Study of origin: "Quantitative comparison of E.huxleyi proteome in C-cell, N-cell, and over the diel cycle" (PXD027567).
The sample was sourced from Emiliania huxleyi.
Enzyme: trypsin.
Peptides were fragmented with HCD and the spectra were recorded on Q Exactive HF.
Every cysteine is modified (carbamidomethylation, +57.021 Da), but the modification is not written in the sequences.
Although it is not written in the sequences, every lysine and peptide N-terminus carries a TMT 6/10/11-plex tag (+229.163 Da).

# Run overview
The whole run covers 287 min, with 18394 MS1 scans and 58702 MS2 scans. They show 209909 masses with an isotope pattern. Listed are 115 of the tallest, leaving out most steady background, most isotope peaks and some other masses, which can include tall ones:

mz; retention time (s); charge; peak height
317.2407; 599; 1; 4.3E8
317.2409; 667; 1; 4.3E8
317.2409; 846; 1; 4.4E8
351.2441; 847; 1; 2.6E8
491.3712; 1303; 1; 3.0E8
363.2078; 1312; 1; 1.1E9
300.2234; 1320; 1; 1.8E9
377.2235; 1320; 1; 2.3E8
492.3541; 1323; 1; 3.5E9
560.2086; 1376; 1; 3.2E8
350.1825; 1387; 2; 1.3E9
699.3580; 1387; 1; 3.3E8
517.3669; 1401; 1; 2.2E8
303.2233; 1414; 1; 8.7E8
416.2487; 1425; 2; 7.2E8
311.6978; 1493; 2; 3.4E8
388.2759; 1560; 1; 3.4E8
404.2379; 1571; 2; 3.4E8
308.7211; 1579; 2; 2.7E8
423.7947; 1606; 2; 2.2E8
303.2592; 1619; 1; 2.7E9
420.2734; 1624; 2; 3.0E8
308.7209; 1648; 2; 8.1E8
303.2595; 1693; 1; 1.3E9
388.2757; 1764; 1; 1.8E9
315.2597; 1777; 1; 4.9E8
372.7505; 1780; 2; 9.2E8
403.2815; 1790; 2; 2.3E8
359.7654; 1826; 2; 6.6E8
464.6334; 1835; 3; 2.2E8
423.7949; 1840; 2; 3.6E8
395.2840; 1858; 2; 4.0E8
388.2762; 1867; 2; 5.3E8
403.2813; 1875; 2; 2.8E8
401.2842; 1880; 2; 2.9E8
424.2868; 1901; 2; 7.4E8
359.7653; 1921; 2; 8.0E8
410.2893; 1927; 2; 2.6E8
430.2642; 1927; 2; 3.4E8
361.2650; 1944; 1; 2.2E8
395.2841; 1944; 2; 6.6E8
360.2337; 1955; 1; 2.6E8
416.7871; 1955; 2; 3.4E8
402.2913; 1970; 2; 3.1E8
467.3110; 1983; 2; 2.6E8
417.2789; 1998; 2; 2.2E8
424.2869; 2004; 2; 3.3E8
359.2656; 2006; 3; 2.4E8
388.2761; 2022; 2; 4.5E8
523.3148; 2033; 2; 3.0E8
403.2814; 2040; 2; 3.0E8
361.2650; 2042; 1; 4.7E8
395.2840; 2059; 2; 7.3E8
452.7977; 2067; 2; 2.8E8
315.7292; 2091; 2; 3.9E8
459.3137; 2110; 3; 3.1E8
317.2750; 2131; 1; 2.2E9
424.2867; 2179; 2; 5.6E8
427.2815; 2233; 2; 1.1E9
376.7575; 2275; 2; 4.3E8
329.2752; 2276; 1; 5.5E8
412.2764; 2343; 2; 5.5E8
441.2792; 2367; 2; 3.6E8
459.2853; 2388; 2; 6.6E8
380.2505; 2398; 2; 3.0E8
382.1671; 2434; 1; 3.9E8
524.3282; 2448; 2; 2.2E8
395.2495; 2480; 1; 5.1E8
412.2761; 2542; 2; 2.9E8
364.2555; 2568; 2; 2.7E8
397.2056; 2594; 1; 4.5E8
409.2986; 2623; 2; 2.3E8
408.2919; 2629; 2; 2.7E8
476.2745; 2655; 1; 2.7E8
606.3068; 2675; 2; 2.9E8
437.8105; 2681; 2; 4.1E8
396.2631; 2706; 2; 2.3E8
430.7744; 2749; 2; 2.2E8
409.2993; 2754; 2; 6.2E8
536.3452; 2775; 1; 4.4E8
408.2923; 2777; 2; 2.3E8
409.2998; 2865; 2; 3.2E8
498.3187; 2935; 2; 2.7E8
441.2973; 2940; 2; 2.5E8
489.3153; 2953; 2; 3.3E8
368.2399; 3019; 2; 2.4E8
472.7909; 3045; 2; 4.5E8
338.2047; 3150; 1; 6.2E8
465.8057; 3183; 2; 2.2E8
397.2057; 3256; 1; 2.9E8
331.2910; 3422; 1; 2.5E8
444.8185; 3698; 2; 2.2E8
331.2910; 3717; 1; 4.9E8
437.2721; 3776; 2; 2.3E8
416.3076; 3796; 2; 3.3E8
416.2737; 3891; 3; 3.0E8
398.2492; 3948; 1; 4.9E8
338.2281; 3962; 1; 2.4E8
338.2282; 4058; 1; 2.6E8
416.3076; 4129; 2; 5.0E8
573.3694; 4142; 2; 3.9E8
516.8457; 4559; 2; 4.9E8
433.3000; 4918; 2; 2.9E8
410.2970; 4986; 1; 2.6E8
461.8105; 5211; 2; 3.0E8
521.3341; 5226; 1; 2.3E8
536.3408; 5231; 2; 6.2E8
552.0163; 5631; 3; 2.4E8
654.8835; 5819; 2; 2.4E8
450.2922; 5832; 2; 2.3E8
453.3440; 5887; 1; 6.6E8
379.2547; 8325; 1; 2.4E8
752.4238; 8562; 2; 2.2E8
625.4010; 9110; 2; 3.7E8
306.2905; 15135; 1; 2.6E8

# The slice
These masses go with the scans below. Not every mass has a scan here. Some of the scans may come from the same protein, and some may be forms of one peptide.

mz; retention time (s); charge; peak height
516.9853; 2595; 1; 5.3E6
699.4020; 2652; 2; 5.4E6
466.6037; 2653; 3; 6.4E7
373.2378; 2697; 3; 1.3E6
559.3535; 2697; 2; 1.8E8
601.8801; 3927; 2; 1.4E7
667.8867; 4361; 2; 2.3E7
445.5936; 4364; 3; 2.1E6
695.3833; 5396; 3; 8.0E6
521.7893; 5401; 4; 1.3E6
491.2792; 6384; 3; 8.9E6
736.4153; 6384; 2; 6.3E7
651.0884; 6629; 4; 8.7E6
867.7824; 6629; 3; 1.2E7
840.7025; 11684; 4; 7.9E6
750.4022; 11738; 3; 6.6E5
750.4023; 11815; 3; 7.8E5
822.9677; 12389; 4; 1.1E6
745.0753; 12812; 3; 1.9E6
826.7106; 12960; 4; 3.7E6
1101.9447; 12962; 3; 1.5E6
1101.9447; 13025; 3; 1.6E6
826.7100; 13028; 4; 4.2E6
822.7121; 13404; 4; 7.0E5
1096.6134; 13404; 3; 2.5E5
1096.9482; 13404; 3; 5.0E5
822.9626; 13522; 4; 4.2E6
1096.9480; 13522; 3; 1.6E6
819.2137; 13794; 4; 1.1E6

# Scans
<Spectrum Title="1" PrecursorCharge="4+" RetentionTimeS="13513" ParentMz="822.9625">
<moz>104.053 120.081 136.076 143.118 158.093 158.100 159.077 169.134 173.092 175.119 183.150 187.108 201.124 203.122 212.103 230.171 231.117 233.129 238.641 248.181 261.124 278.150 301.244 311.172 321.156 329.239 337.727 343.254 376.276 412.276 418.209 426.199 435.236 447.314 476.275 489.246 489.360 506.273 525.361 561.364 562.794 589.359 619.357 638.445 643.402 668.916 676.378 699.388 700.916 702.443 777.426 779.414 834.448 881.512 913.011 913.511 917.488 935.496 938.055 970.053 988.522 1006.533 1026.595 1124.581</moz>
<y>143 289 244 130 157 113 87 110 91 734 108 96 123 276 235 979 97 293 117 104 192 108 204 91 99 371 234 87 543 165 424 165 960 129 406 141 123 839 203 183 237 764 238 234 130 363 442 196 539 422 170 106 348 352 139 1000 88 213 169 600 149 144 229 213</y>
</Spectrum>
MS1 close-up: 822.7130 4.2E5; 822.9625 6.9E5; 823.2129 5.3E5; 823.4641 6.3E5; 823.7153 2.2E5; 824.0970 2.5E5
Assigned peaks: b12++ 913.51; whole tag 230.17; y3 435.24; y4 506.27; b3 589.36; y1 175.12; b13++ 970.05; b8++ 700.92; y6 676.38; y3-NH3 418.21; b4 702.44; b2 476.28; b1 329.24; y8 834.45; internal PY-CO 233.13; internal MV-CO 203.12; Y immonium 136.08; y5 619.36; internal PN 212.10; b4-CH4SO 638.45; b14++ 1026.60; y9 935.50; a1 301.24; b3-CH4SO 525.36; internal PEKD 699.39; internal PY 261.12; a3 561.36; y7 777.43; internal DPNV 426.20; b2-CH4SO 412.28; y1-NH3 158.09; y10-H2O 988.52; y10 1006.53; M immonium 104.05; y4-NH3 489.25; b7++ 643.40; y2-NH3 321.16; internal MV 231.12; internal AT 173.09; internal PNV 311.17; y9-H2O 917.49; internal TG 159.08
Candidate: VM(ox)LIPEKDPNVDLIMVATGTGIAPYR at M+1 99%
Protein: ferredoxin--NADP(+) reductase (EMIHUDRAFT_432385, R1DUZ9)

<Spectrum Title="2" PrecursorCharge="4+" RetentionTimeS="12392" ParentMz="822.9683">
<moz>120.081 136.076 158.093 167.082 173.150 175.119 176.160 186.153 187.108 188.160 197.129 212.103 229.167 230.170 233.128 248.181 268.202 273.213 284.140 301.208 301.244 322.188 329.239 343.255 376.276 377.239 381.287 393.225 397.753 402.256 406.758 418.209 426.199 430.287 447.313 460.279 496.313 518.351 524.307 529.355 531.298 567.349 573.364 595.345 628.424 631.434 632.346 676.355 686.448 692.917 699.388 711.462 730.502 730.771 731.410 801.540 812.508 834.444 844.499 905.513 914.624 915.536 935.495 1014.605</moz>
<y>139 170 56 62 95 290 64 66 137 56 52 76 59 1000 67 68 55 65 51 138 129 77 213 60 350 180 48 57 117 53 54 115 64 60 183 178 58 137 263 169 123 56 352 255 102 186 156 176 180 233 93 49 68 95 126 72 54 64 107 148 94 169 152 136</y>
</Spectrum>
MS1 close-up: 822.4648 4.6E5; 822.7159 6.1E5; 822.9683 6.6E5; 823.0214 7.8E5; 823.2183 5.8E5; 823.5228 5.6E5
Assigned peaks: whole tag 230.17; b3 573.36; y1 175.12; b8++ 692.92; b1 329.24; b4 686.45; b2 460.28; Y immonium 136.08; y9 935.50; b12++ 905.51; a1 301.24; y3-NH3 418.21; internal PEKD 699.39; y8 834.44; internal DPNV 426.20; y1-NH3 158.09
Candidate: VMLIPEKDPNVDLIM(ox)VATGTGIAPYR at M+1 90%
Protein: ferredoxin--NADP(+) reductase (EMIHUDRAFT_432385, R1DUZ9)

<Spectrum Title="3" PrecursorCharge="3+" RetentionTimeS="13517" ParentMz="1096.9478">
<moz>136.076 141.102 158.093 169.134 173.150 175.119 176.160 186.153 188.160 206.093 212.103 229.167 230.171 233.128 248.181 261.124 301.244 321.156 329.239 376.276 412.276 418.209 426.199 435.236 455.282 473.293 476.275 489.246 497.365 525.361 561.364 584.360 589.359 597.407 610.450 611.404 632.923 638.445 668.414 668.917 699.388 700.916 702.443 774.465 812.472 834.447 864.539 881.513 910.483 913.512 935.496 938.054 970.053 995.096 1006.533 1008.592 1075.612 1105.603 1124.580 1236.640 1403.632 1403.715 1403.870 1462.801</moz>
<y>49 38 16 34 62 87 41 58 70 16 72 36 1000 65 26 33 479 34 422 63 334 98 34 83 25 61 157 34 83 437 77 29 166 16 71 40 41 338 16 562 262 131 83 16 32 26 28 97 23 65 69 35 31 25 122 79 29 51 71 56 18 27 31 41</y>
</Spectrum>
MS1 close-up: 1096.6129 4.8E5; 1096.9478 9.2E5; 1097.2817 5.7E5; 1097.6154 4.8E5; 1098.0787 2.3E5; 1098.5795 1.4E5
Assigned peaks: whole tag 230.17; a1 301.24; b3-CH4SO 525.36; b1 329.24; b4-CH4SO 638.45; b2-CH4SO 412.28; internal PEKD 699.39; b3 589.36; b2 476.28; b8++ 700.92; y10 1006.53; y3-NH3 418.21; y1 175.12; b4 702.44; y3 435.24; a3 561.36; y9 935.50; b12++ 913.51; y12 1236.64; y11 1105.60; Y immonium 136.08; y14 1462.80; y4-NH3 489.25; internal DPNV 426.20; y2-NH3 321.16; b13++ 970.05; internal PEK 584.36; b6-CH4SO 864.54; y8 834.45; internal PEKDPN 910.48; y1-NH3 158.09
Candidate: VM(ox)LIPEKDPNVDLIMVATGTGIAPYR at M+1 99%
Protein: ferredoxin--NADP(+) reductase (EMIHUDRAFT_432385, R1DUZ9)

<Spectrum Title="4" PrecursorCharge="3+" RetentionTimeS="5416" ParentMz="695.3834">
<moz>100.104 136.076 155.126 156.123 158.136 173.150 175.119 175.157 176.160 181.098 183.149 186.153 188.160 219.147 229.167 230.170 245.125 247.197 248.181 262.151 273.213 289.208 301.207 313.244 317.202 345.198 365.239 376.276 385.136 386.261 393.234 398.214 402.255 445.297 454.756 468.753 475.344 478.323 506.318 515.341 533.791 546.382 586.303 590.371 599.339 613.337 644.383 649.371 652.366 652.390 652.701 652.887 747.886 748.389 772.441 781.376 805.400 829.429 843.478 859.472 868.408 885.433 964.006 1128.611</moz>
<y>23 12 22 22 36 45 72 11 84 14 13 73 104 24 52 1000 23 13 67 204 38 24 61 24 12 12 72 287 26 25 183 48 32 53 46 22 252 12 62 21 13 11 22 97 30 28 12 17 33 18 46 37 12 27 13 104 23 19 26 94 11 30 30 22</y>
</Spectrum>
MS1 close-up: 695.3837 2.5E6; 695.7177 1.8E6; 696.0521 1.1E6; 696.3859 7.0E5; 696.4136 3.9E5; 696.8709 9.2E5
Assigned peaks: whole tag 230.17; y1 376.28; y2 475.34; b1 393.23; b4 781.38; y3 590.37; y6 859.47; a1 365.24; b2 506.32; b6++ 613.34; internal PGDD 385.14; b10++ 805.40; y8++ 652.39; b9++ 747.89; a2 478.32; Y immonium 136.08; b5 868.41
Candidate: YLCDSKPGDDVK 99%
Protein: ferredoxin--NADP(+) reductase (EMIHUDRAFT_432385, R1DUZ9)

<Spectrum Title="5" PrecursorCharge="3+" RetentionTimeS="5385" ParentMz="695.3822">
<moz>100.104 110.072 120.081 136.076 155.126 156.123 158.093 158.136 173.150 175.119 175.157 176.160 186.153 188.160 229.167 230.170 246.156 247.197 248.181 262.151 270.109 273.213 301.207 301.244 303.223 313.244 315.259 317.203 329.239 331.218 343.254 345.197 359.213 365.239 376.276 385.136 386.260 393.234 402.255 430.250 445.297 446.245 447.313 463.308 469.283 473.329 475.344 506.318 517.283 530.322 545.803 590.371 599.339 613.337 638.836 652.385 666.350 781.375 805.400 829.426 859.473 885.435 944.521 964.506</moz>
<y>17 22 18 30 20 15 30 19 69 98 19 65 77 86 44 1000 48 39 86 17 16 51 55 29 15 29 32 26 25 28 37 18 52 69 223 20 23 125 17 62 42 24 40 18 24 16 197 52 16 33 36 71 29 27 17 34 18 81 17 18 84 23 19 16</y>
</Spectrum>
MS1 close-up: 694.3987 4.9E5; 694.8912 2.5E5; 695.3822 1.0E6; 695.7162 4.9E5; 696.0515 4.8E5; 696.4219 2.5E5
Same precursor as scan 4. Shared peaks include that scan's b4, b6++, b10++, y1, y2, y3, y6 and y8++.
Assigned peaks: whole tag 230.17; y1 376.28; y2 475.34; b1 393.23; y6 859.47; b4 781.38; y3 590.37; a1 365.24; b2 506.32; y8++ 652.39; Y immonium 136.08; b6++ 613.34; internal PGDD 385.14; b3 666.35; b10++ 805.40; internal PGD 270.11
Candidate: YLCDSKPGDDVK 99%
Protein: ferredoxin--NADP(+) reductase (EMIHUDRAFT_432385, R1DUZ9)

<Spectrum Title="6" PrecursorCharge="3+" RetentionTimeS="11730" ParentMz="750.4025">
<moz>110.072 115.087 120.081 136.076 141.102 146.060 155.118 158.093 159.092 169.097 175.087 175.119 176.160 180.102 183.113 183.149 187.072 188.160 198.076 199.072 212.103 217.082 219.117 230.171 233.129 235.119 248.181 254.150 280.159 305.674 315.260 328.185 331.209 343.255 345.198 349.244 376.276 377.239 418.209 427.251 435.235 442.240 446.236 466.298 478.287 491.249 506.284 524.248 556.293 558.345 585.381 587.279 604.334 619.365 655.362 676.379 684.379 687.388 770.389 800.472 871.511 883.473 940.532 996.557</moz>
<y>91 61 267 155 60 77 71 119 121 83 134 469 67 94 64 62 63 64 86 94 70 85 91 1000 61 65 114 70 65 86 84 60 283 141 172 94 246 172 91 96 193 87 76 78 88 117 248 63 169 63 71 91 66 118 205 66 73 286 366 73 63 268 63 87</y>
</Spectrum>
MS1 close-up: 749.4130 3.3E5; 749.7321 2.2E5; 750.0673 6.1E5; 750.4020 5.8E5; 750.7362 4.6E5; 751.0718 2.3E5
Assigned peaks: whole tag 230.17; y1 175.12; b5 770.39; b6 883.47; b4 655.36; y3 435.24; b1 345.20; b3 556.29; Y immonium 136.08; y1-NH3 158.09; y3-NH3 418.21; b7 996.56; y6 676.38; internal VDL 328.19
Candidate: DPNVDLIM(ox)VATGTGIAPYR at M+1 99%
Protein: ferredoxin--NADP(+) reductase (EMIHUDRAFT_432385, R1DUZ9)

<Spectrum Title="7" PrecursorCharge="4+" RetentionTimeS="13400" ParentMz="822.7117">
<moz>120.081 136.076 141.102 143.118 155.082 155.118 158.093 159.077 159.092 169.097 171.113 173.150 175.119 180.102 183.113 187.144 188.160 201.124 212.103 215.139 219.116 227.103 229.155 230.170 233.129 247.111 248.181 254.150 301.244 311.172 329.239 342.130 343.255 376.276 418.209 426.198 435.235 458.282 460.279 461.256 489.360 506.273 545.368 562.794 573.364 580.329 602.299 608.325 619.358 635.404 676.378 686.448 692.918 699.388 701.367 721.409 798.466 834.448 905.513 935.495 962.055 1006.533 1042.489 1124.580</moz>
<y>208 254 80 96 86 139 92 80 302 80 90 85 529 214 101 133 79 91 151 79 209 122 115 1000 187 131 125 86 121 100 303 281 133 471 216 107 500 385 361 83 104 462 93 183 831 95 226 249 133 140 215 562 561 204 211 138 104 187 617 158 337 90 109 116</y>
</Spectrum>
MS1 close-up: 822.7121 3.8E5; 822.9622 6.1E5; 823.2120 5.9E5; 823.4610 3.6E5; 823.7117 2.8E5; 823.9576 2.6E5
Assigned peaks: whole tag 230.17; b3 573.36; b12++ 905.51; b4 686.45; b8++ 692.92; y1 175.12; y3 435.24; y4 506.27; b2 460.28; b13++ 962.06; b1 329.24; Y immonium 136.08; y3-NH3 418.21; y6 676.38; internal M(ox)V-CO 219.12; internal PEKD 699.39; y8 834.45; y9 935.50; internal PN 212.10; b7++ 635.40; y5 619.36; internal M(ox)V 247.11; internal PE 227.10; a1 301.24; internal DPNV 426.20; b10++ 798.47; internal PNV 311.17; internal VA-CO 143.12; a3 545.37; y1-NH3 158.09; y10 1006.53; internal VA 171.11; internal AP-CO 141.10; internal TG 159.08; internal AP 169.10
Candidate: VMLIPEKDPNVDLIM(ox)VATGTGIAPYR 99%
Protein: ferredoxin--NADP(+) reductase (EMIHUDRAFT_432385, R1DUZ9)

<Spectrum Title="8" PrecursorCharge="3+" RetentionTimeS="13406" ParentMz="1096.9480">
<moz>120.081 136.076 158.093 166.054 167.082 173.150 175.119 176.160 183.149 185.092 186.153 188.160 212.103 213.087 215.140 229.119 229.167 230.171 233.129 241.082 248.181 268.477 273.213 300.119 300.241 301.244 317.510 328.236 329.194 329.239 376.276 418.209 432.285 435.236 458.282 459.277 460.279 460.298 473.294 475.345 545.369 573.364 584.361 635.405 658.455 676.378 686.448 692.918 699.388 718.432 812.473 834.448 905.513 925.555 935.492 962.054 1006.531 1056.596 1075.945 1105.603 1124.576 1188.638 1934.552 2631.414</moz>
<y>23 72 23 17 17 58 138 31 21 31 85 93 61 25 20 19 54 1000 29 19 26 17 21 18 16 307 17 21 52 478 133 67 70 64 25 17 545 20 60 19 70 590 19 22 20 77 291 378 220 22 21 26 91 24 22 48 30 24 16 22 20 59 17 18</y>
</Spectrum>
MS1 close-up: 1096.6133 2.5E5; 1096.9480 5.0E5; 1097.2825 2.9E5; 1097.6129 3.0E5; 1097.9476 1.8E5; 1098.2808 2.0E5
Assigned peaks: whole tag 230.17; b3 573.36; b2 460.28; b1 329.24; b8++ 692.92; a1 301.24; b4 686.45; internal PEKD 699.39; y1 175.12; b12++ 905.51; y6 676.38; Y immonium 136.08; a2 432.29; a3 545.37; y3-NH3 418.21; y3 435.24; internal PN 212.10; internal KD 473.29; y20++ 1188.64; b13++ 962.05; internal DP-CO 185.09; y10 1006.53; y8 834.45; internal DP 213.09; y1-NH3 158.09; y11 1105.60; y9 935.49; b7++ 635.41; a4 658.46; internal DL 229.12; internal PEK 584.36
Candidate: VMLIPEKDPNVDLIM(ox)VATGTGIAPYR at M+1 99%
Protein: ferredoxin--NADP(+) reductase (EMIHUDRAFT_432385, R1DUZ9)

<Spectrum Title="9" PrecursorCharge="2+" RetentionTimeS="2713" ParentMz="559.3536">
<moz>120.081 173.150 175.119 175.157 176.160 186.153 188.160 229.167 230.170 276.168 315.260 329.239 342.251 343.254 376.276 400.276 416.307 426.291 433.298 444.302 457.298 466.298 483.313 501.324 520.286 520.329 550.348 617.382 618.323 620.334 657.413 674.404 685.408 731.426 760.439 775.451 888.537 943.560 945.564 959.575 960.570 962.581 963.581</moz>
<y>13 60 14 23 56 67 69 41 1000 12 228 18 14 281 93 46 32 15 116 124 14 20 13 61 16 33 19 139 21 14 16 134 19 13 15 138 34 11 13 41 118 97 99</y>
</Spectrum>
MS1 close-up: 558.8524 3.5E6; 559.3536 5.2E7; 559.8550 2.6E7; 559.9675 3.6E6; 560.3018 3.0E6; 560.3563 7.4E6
Assigned peaks: whole tag 230.17; b1 343.25; a1 315.26; y4 617.38; y6 775.45; y5 674.40; b2 444.30; y2 433.30; y1 376.28; b3 501.32; y3 520.33; a2 416.31; precursor-H2O++ 550.35; b5 685.41; a5 657.41; b2-H2O 426.29; b3-H2O 483.31
Candidate: LTGPSGK 99%
Protein: ferredoxin--NADP(+) reductase (EMIHUDRAFT_432385, R1DUZ9)

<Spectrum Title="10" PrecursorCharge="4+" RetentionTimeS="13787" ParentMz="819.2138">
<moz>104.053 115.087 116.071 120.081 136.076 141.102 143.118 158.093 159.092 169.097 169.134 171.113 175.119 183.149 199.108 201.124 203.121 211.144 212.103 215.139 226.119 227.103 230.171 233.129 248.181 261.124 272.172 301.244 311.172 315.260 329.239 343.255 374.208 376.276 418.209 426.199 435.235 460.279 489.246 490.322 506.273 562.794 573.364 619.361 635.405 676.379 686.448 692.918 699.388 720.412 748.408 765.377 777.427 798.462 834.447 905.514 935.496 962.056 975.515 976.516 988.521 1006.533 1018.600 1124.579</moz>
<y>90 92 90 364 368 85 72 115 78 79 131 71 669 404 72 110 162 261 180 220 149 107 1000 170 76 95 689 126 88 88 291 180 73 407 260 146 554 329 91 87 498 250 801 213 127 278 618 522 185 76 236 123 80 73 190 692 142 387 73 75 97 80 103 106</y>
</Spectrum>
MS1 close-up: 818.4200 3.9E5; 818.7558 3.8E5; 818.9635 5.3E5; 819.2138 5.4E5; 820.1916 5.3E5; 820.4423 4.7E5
Assigned peaks: whole tag 230.17; b3 573.36; b12++ 905.51; y1 175.12; b4 686.45; y3 435.24; b8++ 692.92; y4 506.27; internal IP-CO 183.15; b13++ 962.06; Y immonium 136.08; b2 460.28; b1 329.24; y6 676.38; internal IP 211.14; y3-NH3 418.21; y5 619.36; y8 834.45; internal PEKD 699.39; internal PN 212.10; internal PY-CO 233.13; internal DPNV 426.20; y9 935.50; b7++ 635.41; a1 301.24; y1-NH3 158.09; internal PE 227.10; b14++ 1018.60; y10-H2O 988.52; internal PY 261.12; y4-NH3 489.25; M immonium 104.05; internal PNV 311.17; internal AP-CO 141.10; y10 1006.53; y7 777.43; internal AP 169.10; b10++ 798.46; internal VA-CO 143.12; internal PE-CO 199.11; internal VA 171.11
Candidate: VMLIPEKDPNVDLIMVATGTGIAPYR at M+2 99%
Protein: ferredoxin--NADP(+) reductase (EMIHUDRAFT_432385, R1DUZ9)

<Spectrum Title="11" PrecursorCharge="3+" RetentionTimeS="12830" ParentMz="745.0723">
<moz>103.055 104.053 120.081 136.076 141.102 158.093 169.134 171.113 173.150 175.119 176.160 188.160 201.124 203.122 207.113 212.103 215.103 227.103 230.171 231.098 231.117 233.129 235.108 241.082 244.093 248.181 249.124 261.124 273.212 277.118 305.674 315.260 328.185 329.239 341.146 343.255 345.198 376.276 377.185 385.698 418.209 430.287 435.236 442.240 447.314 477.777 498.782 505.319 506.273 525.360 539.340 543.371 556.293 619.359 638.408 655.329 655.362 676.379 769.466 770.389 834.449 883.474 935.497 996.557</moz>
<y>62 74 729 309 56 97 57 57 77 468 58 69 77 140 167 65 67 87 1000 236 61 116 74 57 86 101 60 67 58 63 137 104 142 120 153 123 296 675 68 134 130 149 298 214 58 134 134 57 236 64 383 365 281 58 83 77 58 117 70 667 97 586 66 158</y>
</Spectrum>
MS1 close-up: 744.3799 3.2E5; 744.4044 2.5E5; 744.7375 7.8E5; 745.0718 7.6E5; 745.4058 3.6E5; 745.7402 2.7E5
Assigned peaks: whole tag 230.17; b5 770.39; b6 883.47; y1 175.12; Y immonium 136.08; y3 435.24; b1 345.20; b3 556.29; y4 506.27; b7 996.56; internal VDL 328.19; y3-NH3 418.21; y6 676.38; y1-NH3 158.09; y8 834.45; M immonium 104.05; y9 935.50; y5 619.36; b4 655.36
Candidate: DPNVDLIMVATGTGIAPYR at M+1 99%
Protein: ferredoxin--NADP(+) reductase (EMIHUDRAFT_432385, R1DUZ9)

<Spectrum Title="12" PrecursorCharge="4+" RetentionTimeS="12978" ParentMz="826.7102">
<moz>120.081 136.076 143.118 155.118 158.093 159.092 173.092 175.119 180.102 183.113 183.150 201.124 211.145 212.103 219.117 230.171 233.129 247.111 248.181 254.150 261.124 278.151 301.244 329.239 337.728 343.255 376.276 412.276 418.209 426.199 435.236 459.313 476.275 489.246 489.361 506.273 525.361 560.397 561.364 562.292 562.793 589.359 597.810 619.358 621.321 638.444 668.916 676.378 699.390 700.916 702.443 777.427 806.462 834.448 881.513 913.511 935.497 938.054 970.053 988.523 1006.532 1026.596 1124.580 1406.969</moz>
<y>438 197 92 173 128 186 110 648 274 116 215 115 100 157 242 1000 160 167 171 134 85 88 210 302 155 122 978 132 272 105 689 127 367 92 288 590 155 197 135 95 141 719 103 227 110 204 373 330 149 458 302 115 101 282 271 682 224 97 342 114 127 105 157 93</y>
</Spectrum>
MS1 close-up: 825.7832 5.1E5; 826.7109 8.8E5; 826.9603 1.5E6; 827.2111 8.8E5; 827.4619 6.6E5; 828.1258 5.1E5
Against scan 7, the neutral mass is about 15.99 Da heavier. Shared peaks include that scan's y1, y3, y4, y5, y6, y8, y9 and y10. Moved by the same mass, divided by the ion's charge: scan 7's b2 to 476.28, b3 to 589.36, b4 to 702.44, b8++ to 700.92, b10++ to 806.46.
Assigned peaks: whole tag 230.17; b3 589.36; y3 435.24; b12++ 913.51; y1 175.12; y4 506.27; b8++ 700.92; b2 476.28; b13++ 970.05; y6 676.38; b1 329.24; b4 702.44; y8 834.45; y3-NH3 418.21; internal M(ox)V-CO 219.12; y5 619.36; y9 935.50; internal IP-CO 183.15; a1 301.24; b4-CH4SO 638.44; Y immonium 136.08; internal M(ox)V 247.11; internal PY-CO 233.13; internal PN 212.10; b3-CH4SO 525.36; internal PEKD 699.39; a3 561.36; b2-CH4SO 412.28; y1-NH3 158.09; y10 1006.53; y7 777.43; y10-H2O 988.52; internal AT 173.09; internal DPNV 426.20; b14++ 1026.60; b10++ 806.46; internal IP 211.15; y4-NH3 489.25; internal PY 261.12
Candidate: VM(ox)LIPEKDPNVDLIM(ox)VATGTGIAPYR 99%
Protein: ferredoxin--NADP(+) reductase (EMIHUDRAFT_432385, R1DUZ9)

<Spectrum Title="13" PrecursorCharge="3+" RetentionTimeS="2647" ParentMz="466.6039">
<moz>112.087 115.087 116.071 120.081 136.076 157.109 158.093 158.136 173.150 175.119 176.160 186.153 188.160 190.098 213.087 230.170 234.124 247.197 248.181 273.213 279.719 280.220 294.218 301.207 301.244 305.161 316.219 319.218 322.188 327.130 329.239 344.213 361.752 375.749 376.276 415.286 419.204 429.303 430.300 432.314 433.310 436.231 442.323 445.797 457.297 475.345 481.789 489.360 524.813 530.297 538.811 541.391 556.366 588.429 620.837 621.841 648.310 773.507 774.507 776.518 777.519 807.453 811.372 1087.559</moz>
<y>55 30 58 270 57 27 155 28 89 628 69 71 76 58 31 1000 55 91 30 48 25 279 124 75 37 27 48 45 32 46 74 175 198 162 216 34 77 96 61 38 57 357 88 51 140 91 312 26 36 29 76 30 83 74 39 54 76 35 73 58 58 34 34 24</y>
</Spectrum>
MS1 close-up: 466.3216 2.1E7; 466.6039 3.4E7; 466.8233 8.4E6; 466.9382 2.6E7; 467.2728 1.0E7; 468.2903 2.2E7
Assigned peaks: whole tag 230.17; y1 175.12; y3 436.23; b4++ 481.79; F immonium 120.08; b2++ 375.75; y1-NH3 158.09; b1++ 294.22; y3-NH3 419.20; b5++ 538.81; y5 648.31; Y immonium 136.08; R-NH3 immonium 112.09; internal PDN 327.13; y6 811.37; y2 322.19; b5-NH3++ 530.30; y1-H2O 157.11; y2-NH3 305.16
Candidate: KYPDNFR 99%
Protein: ferredoxin--NADP(+) reductase (EMIHUDRAFT_432385, R1DUZ9)

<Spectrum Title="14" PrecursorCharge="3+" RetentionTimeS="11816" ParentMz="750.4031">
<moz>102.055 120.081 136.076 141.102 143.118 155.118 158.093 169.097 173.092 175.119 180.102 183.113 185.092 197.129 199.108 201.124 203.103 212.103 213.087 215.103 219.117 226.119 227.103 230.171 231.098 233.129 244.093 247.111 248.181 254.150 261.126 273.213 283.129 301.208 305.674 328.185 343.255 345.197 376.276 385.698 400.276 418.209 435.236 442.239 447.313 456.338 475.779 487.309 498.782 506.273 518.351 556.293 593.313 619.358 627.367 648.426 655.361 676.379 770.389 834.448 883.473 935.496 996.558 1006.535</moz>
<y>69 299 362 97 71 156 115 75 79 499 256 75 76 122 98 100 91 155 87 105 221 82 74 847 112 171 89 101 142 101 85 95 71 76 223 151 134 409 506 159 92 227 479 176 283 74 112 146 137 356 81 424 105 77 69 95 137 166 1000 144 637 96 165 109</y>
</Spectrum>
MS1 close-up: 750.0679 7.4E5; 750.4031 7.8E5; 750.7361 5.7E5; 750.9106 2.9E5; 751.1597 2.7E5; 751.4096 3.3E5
Assigned peaks: b5 770.39; whole tag 230.17; b6 883.47; y1 175.12; y3 435.24; b3 556.29; b1 345.20; Y immonium 136.08; y4 506.27; y3-NH3 418.21; internal M(ox)V-CO 219.12; y6 676.38; b7 996.56; internal PN 212.10; internal VDL 328.19; y8 834.45; b4 655.36; y1-NH3 158.09; y10 1006.54; internal VD 215.10; internal M(ox)V 247.11; internal AP-CO 141.10; y9 935.50; internal IM(ox) 261.13; internal AT 173.09; y5 619.36; internal AP 169.10; a4 627.37
Candidate: DPNVDLIM(ox)VATGTGIAPYR at M+1 99%
Protein: ferredoxin--NADP(+) reductase (EMIHUDRAFT_432385, R1DUZ9)

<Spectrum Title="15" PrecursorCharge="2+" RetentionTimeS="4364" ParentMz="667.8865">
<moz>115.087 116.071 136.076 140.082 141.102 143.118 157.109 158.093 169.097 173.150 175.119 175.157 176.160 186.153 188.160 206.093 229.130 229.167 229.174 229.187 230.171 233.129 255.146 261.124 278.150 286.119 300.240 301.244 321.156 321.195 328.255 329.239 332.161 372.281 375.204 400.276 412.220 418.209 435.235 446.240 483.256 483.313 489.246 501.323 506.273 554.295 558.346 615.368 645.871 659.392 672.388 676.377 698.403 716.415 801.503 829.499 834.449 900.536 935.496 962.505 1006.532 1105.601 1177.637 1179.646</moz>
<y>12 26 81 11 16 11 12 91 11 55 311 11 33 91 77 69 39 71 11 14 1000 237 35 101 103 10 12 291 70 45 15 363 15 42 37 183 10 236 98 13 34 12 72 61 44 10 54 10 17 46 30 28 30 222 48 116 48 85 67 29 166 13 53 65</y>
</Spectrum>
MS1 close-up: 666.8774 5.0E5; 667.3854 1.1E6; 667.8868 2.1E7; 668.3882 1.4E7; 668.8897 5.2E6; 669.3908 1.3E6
Compared with scan 7, the neutral mass is about 1953.06 Da lighter. Recurring here: scan 7's b1, y1, y3, y4, y6, y8, y9 and y10.
Assigned peaks: whole tag 230.17; b1 329.24; y1 175.12; a1 301.24; internal PY-CO 233.13; y3-NH3 418.21; b6 716.42; b2 400.28; y10 1006.53; b7 829.50; internal PY 261.12; y3 435.24; y1-NH3 158.09; b8 900.54; Y immonium 136.08; y4-NH3 489.25; y2-NH3 321.16; y9 935.50; b3 501.32; b4 558.35; a7 801.50; y8 834.45; b5 659.39; y4 506.27; a2 372.28; b6-H2O 698.40; y6 676.38; internal AP-CO 141.10; internal APY 332.16; y1-H2O 157.11; b3-H2O 483.31; internal AP 169.10
Candidate: VATGTGIAPYR 99%
Protein: ferredoxin--NADP(+) reductase (EMIHUDRAFT_432385, R1DUZ9)

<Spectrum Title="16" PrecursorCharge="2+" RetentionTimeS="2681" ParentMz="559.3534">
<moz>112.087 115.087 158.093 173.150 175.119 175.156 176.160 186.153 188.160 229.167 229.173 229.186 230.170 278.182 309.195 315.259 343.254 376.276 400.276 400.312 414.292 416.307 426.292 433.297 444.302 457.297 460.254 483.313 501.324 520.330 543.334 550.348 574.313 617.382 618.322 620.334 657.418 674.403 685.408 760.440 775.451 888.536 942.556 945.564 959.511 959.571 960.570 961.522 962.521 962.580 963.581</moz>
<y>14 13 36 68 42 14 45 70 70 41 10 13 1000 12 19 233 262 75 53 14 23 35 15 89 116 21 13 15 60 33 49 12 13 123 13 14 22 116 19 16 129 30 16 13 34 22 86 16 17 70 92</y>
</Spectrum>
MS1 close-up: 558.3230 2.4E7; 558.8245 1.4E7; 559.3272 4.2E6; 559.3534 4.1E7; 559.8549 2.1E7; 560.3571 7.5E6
The same precursor as scan 9. Recurring here: scan 9's b3, b5, y1, y2, y3, y4, y5 and y6.
Assigned peaks: whole tag 230.17; b1 343.25; a1 315.26; y6 775.45; y4 617.38; b2 444.30; y5 674.40; y2 433.30; y1 376.28; b3 501.32; a2 416.31; y3 520.33; a5 657.42; b5 685.41; y4++ 309.20; b2-H2O 426.29; b3-H2O 483.31; precursor-H2O++ 550.35
Candidate: LTGPSGK 99%
Protein: ferredoxin--NADP(+) reductase (EMIHUDRAFT_432385, R1DUZ9)

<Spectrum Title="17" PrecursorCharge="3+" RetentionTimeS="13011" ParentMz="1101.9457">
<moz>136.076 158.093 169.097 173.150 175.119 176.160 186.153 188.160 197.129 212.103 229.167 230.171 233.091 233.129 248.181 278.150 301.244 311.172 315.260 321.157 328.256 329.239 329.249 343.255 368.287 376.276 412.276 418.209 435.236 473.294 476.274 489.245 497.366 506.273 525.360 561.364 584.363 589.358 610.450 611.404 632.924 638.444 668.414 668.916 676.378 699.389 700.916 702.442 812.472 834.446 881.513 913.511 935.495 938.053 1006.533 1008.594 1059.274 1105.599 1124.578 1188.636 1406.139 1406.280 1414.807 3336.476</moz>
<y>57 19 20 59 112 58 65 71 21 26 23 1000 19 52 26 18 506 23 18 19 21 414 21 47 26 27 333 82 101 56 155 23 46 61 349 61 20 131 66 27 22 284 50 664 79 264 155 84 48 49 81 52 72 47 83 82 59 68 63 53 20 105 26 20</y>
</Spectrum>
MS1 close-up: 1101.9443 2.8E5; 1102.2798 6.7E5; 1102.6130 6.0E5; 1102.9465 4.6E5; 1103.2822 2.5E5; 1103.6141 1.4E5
The same neutral mass as scan 12, at another charge. The peaks in common include that scan's b12++, y1, y3, y4, y6, y8, y9 and y10.
Assigned peaks: whole tag 230.17; a1 301.24; b1 329.24; b3-CH4SO 525.36; b2-CH4SO 412.28; b4-CH4SO 638.44; internal PEKD 699.39; b8++ 700.92; b2 476.27; b3 589.36; y1 175.12; y3 435.24; b4 702.44; y10 1006.53; y3-NH3 418.21; y6 676.38; y9 935.50; y11 1105.60; a3 561.36; y4 506.27; Y immonium 136.08; y20++ 1188.64; b12++ 913.51; y8 834.45; y14-CH4SO 1414.81; internal PNV 311.17; y4-NH3 489.25; internal PEK 584.36; y1-NH3 158.09; y2-NH3 321.16
Candidate: VM(ox)LIPEKDPNVDLIM(ox)VATGTGIAPYR 99%
Protein: ferredoxin--NADP(+) reductase (EMIHUDRAFT_432385, R1DUZ9)

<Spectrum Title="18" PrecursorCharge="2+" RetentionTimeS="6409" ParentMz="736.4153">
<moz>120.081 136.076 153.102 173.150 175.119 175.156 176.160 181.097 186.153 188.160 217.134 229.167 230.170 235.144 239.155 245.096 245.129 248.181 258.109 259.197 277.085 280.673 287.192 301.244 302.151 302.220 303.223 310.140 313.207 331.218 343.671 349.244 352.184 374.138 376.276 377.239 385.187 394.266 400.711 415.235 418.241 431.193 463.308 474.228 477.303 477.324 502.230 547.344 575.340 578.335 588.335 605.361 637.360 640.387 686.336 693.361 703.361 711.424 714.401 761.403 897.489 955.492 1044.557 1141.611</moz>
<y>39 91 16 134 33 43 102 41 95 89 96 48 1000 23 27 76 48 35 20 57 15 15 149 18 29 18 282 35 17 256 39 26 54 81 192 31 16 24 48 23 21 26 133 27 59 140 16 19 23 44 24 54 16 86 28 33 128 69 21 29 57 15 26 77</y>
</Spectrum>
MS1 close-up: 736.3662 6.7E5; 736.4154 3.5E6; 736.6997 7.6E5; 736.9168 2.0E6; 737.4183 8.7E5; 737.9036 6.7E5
Assigned peaks: whole tag 230.17; a1 303.22; b1 331.22; y1 376.28; y2 477.32; Y immonium 136.08; y3 640.39; y8 1141.61; y4 711.42; y6 897.49; F immonium 120.08; internal PFG 302.15; b5 761.40; y7 1044.56; internal PFGE 431.19; b3 575.34; internal GEA 258.11; a3 547.34; internal PFGEA 502.23
Candidate: TPFGEAYTK 99%
Protein: ferredoxin--NADP(+) reductase (EMIHUDRAFT_432385, R1DUZ9)

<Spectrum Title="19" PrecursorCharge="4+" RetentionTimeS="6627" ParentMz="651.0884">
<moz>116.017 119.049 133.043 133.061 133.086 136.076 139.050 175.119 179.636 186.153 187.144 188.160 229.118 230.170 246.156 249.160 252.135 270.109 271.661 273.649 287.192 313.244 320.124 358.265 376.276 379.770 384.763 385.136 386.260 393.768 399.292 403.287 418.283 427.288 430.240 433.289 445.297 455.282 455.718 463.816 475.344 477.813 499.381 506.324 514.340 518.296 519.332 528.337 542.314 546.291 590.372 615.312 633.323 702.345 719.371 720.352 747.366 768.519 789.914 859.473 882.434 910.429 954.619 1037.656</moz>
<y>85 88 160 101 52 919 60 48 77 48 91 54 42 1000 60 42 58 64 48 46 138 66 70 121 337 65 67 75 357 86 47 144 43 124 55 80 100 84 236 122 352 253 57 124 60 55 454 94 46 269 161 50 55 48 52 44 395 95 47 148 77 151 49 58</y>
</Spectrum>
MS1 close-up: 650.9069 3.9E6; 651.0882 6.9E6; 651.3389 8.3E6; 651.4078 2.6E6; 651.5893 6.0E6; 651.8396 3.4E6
Against scan 4, the neutral mass is about 517.20 Da heavier. Recurring here: that scan's y1, y2, y3 and y6. Shifted by that mass: that scan's b1 to 910.43 (b6 here).
Assigned peaks: whole tag 230.17; Y immonium 136.08; b5 747.37; b2 386.26; y2 475.34; y1 376.28; b3 546.29; y3 590.37; C(cam) immonium 133.04; b6 910.43; y6 859.47; b1 287.19; internal SK-H2O 427.29; a2 358.27; internal SK 445.30; a6 882.43; internal PGDD 385.14; internal PGD 270.11; a3 518.30; y6++ 430.24; b4 633.32; a5 719.37; b4-H2O 615.31; y10++ 789.91; internal CDSK 720.35
Candidate: GVCSNYLCDSKPGDDVK 99%
Protein: ferredoxin--NADP(+) reductase (EMIHUDRAFT_432385, R1DUZ9)

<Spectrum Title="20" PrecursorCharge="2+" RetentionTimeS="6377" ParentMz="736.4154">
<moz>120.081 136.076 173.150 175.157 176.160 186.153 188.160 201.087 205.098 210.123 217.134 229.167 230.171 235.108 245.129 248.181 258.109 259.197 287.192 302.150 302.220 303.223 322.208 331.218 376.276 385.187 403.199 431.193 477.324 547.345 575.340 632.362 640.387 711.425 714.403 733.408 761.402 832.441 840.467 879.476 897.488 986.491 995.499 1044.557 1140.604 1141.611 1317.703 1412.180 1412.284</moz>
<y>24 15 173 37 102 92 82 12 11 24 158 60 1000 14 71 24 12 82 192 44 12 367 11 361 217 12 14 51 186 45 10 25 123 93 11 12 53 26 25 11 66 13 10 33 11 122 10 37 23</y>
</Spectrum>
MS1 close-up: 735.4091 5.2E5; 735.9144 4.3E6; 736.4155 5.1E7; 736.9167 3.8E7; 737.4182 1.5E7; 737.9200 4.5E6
The same precursor as scan 18. Recurring here: scan 18's b5, y1, y2, y3, y4, y6, y7 and y8.
Assigned peaks: whole tag 230.17; a1 303.22; b1 331.22; y1 376.28; y2 477.32; internal PF-CO 217.13; y3 640.39; y8 1141.61; y4 711.43; internal PF 245.13; y6 897.49; b5 761.40; internal PFGE 431.19; a3 547.35; internal PFG 302.15; y7 1044.56; b6 832.44; b4 632.36; y5 840.47; F immonium 120.08; Y immonium 136.08; internal AY 235.11; a5 733.41; internal GEA 258.11; internal EA 201.09; y6-H2O 879.48; internal FG 205.10; b3 575.34; b7 995.50
Candidate: TPFGEAYTK 99%
Protein: ferredoxin--NADP(+) reductase (EMIHUDRAFT_432385, R1DUZ9)

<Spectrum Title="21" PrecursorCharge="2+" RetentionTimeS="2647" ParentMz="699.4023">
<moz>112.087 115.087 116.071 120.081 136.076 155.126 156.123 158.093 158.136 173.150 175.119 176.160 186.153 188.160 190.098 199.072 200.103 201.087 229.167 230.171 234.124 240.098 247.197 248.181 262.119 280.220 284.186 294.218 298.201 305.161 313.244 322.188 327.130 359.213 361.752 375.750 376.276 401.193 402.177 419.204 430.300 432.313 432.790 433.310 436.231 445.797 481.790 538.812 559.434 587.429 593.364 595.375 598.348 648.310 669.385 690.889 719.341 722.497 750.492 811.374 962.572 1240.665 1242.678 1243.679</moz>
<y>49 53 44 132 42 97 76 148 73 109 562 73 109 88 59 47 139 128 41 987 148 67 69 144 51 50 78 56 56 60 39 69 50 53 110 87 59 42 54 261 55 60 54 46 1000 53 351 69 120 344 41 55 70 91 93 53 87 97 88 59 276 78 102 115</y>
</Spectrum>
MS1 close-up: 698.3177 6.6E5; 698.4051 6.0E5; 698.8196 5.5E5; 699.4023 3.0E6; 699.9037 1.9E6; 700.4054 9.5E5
The same neutral mass as scan 13, at another charge and at about the same time. The peaks in common include that scan's b4++, b5++, y1, y2, y3, y5 and y6.
Assigned peaks: y3 436.23; whole tag 230.17; y1 175.12; b4++ 481.79; b1 587.43; b4 962.57; y3-NH3 419.20; internal NF-CO 234.12; y1-NH3 158.09; F immonium 120.08; a1 559.43; a2 722.50; y5 648.31; b2 750.49; b5++ 538.81; y2 322.19; y2-NH3 305.16; y6 811.37; precursor-NH3++ 690.89; internal NF 262.12; internal PDN 327.13; R-NH3 immonium 112.09; Y immonium 136.08
Candidate: KYPDNFR 99%
Protein: ferredoxin--NADP(+) reductase (EMIHUDRAFT_432385, R1DUZ9)

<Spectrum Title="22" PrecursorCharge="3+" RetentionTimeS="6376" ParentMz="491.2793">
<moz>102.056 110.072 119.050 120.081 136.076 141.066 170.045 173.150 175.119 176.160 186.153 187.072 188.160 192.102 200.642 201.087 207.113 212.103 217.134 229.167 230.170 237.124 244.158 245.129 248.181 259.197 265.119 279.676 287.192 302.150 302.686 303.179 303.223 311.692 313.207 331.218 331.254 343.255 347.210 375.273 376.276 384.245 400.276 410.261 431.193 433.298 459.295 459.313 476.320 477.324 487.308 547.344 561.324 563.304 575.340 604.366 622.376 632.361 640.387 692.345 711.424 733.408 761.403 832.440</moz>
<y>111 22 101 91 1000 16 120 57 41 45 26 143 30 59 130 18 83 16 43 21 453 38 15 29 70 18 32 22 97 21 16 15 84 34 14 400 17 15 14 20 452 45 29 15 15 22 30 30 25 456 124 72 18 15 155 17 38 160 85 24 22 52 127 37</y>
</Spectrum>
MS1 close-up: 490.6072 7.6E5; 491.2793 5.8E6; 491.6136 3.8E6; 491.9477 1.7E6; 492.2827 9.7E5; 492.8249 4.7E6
The same neutral mass as scan 18, in a different charge state. Shared peaks include that scan's b1, b3, b5, y1, y2, y3 and y4.
Assigned peaks: Y immonium 136.08; y2 477.32; whole tag 230.17; y1 376.28; b1 331.22; b4 632.36; b3 575.34; internal GE 187.07; b5 761.40; E immonium 102.06; F immonium 120.08; y3 640.39; a1 303.22; a3 547.34; a5 733.41; internal PF-CO 217.13; y3-H2O 622.38; internal YT-CO 237.12; b6 832.44; y3-H2O++ 311.69; internal YT 265.12; y2-H2O 459.31; a2 400.28; internal PF 245.13; y4 711.42; internal PFG 302.15; internal EA 201.09; a4 604.37; b2-H2O 410.26; internal PFGE 431.19; y4-H2O++ 347.21
Candidate: TPFGEAYTK 99%
Protein: ferredoxin--NADP(+) reductase (EMIHUDRAFT_432385, R1DUZ9)

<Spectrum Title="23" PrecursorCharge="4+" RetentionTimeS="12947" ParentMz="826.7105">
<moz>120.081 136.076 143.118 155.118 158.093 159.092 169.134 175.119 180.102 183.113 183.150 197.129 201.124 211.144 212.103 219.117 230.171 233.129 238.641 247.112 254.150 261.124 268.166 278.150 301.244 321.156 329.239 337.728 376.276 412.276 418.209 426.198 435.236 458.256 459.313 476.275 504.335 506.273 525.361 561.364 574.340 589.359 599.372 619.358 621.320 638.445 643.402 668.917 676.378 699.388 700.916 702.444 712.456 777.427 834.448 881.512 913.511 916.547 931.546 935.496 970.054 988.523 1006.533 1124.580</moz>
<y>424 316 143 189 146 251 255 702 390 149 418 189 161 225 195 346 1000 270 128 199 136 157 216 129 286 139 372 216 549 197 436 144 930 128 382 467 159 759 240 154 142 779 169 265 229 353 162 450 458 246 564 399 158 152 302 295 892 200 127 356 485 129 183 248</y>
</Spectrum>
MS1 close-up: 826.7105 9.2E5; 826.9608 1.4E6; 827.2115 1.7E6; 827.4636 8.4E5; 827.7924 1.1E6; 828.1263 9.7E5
The same precursor as scan 12. The peaks in common include scan 12's y3, y4, y5, y6, y7, y8, y9 and y10.
Assigned peaks: whole tag 230.17; y3 435.24; b12++ 913.51; b3 589.36; y4 506.27; y1 175.12; b8++ 700.92; b13++ 970.05; b2 476.28; y6 676.38; y3-NH3 418.21; internal IP-CO 183.15; b4 702.44; b1 329.24; y9 935.50; b4-CH4SO 638.45; internal M(ox)V-CO 219.12; Y immonium 136.08; y8 834.45; a1 301.24; internal PY-CO 233.13; y5 619.36; internal PEKD 699.39; b3-CH4SO 525.36; internal IP 211.14; internal M(ox)V 247.11; b2-CH4SO 412.28; internal PN 212.10; y10 1006.53; b7++ 643.40; internal PY 261.12; a3 561.36; y7 777.43; y1-NH3 158.09; internal DPNV 426.20; y2-NH3 321.16; y10-H2O 988.52
Candidate: VM(ox)LIPEKDPNVDLIM(ox)VATGTGIAPYR 99%
Protein: ferredoxin--NADP(+) reductase (EMIHUDRAFT_432385, R1DUZ9)

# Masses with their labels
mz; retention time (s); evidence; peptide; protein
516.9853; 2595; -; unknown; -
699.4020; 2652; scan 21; KYPDNFR; ferredoxin--NADP(+) reductase (R1DUZ9)
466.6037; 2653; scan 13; KYPDNFR; ferredoxin--NADP(+) reductase (R1DUZ9)
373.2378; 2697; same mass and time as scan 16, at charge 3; LTGPSGK; ferredoxin--NADP(+) reductase (R1DUZ9)
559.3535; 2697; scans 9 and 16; LTGPSGK; ferredoxin--NADP(+) reductase (R1DUZ9)
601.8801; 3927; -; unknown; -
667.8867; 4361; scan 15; VATGTGIAPYR; ferredoxin--NADP(+) reductase (R1DUZ9)
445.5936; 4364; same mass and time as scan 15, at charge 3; VATGTGIAPYR; ferredoxin--NADP(+) reductase (R1DUZ9)
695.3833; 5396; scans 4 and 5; YLCDSKPGDDVK; ferredoxin--NADP(+) reductase (R1DUZ9)
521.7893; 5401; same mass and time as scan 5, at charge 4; YLCDSKPGDDVK; ferredoxin--NADP(+) reductase (R1DUZ9)
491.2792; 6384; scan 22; TPFGEAYTK; ferredoxin--NADP(+) reductase (R1DUZ9)
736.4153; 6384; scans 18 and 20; TPFGEAYTK; ferredoxin--NADP(+) reductase (R1DUZ9)
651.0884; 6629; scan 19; GVCSNYLCDSKPGDDVK; ferredoxin--NADP(+) reductase (R1DUZ9)
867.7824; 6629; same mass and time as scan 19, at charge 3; GVCSNYLCDSKPGDDVK; ferredoxin--NADP(+) reductase (R1DUZ9)
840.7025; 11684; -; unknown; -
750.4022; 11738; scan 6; DPNVDLIM(ox)VATGTGIAPYR at M+1; ferredoxin--NADP(+) reductase (R1DUZ9)
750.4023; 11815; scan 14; DPNVDLIM(ox)VATGTGIAPYR at M+1; ferredoxin--NADP(+) reductase (R1DUZ9)
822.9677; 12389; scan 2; VMLIPEKDPNVDLIM(ox)VATGTGIAPYR at M+1; ferredoxin--NADP(+) reductase (R1DUZ9)
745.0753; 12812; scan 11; DPNVDLIMVATGTGIAPYR at M+1; ferredoxin--NADP(+) reductase (R1DUZ9)
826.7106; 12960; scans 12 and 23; VM(ox)LIPEKDPNVDLIM(ox)VATGTGIAPYR; ferredoxin--NADP(+) reductase (R1DUZ9)
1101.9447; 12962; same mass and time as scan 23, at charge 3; VM(ox)LIPEKDPNVDLIM(ox)VATGTGIAPYR; ferredoxin--NADP(+) reductase (R1DUZ9)
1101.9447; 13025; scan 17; VM(ox)LIPEKDPNVDLIM(ox)VATGTGIAPYR; ferredoxin--NADP(+) reductase (R1DUZ9)
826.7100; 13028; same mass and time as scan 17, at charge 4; VM(ox)LIPEKDPNVDLIM(ox)VATGTGIAPYR; ferredoxin--NADP(+) reductase (R1DUZ9)
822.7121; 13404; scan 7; VMLIPEKDPNVDLIM(ox)VATGTGIAPYR; ferredoxin--NADP(+) reductase (R1DUZ9)
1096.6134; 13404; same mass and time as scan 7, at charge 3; VMLIPEKDPNVDLIM(ox)VATGTGIAPYR; ferredoxin--NADP(+) reductase (R1DUZ9)
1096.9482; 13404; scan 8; VMLIPEKDPNVDLIM(ox)VATGTGIAPYR at M+1; ferredoxin--NADP(+) reductase (R1DUZ9)
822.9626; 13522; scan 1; VM(ox)LIPEKDPNVDLIMVATGTGIAPYR at M+1; ferredoxin--NADP(+) reductase (R1DUZ9)
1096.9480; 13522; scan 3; VM(ox)LIPEKDPNVDLIMVATGTGIAPYR at M+1; ferredoxin--NADP(+) reductase (R1DUZ9)
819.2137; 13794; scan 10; VMLIPEKDPNVDLIMVATGTGIAPYR at M+2; ferredoxin--NADP(+) reductase (R1DUZ9)

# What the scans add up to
- Scans 1, 2, 3, 4, 5, 6, 7, 8, 9, 10, 11, 12, 13, 14, 15, 16, 17, 18, 19, 20, 21, 22 and 23: 8 peptides of ferredoxin--NADP(+) reductase (EMIHUDRAFT_432385, R1DUZ9). These scans cover residues 164-213, 224-232 and 261-267 of its 352 residues.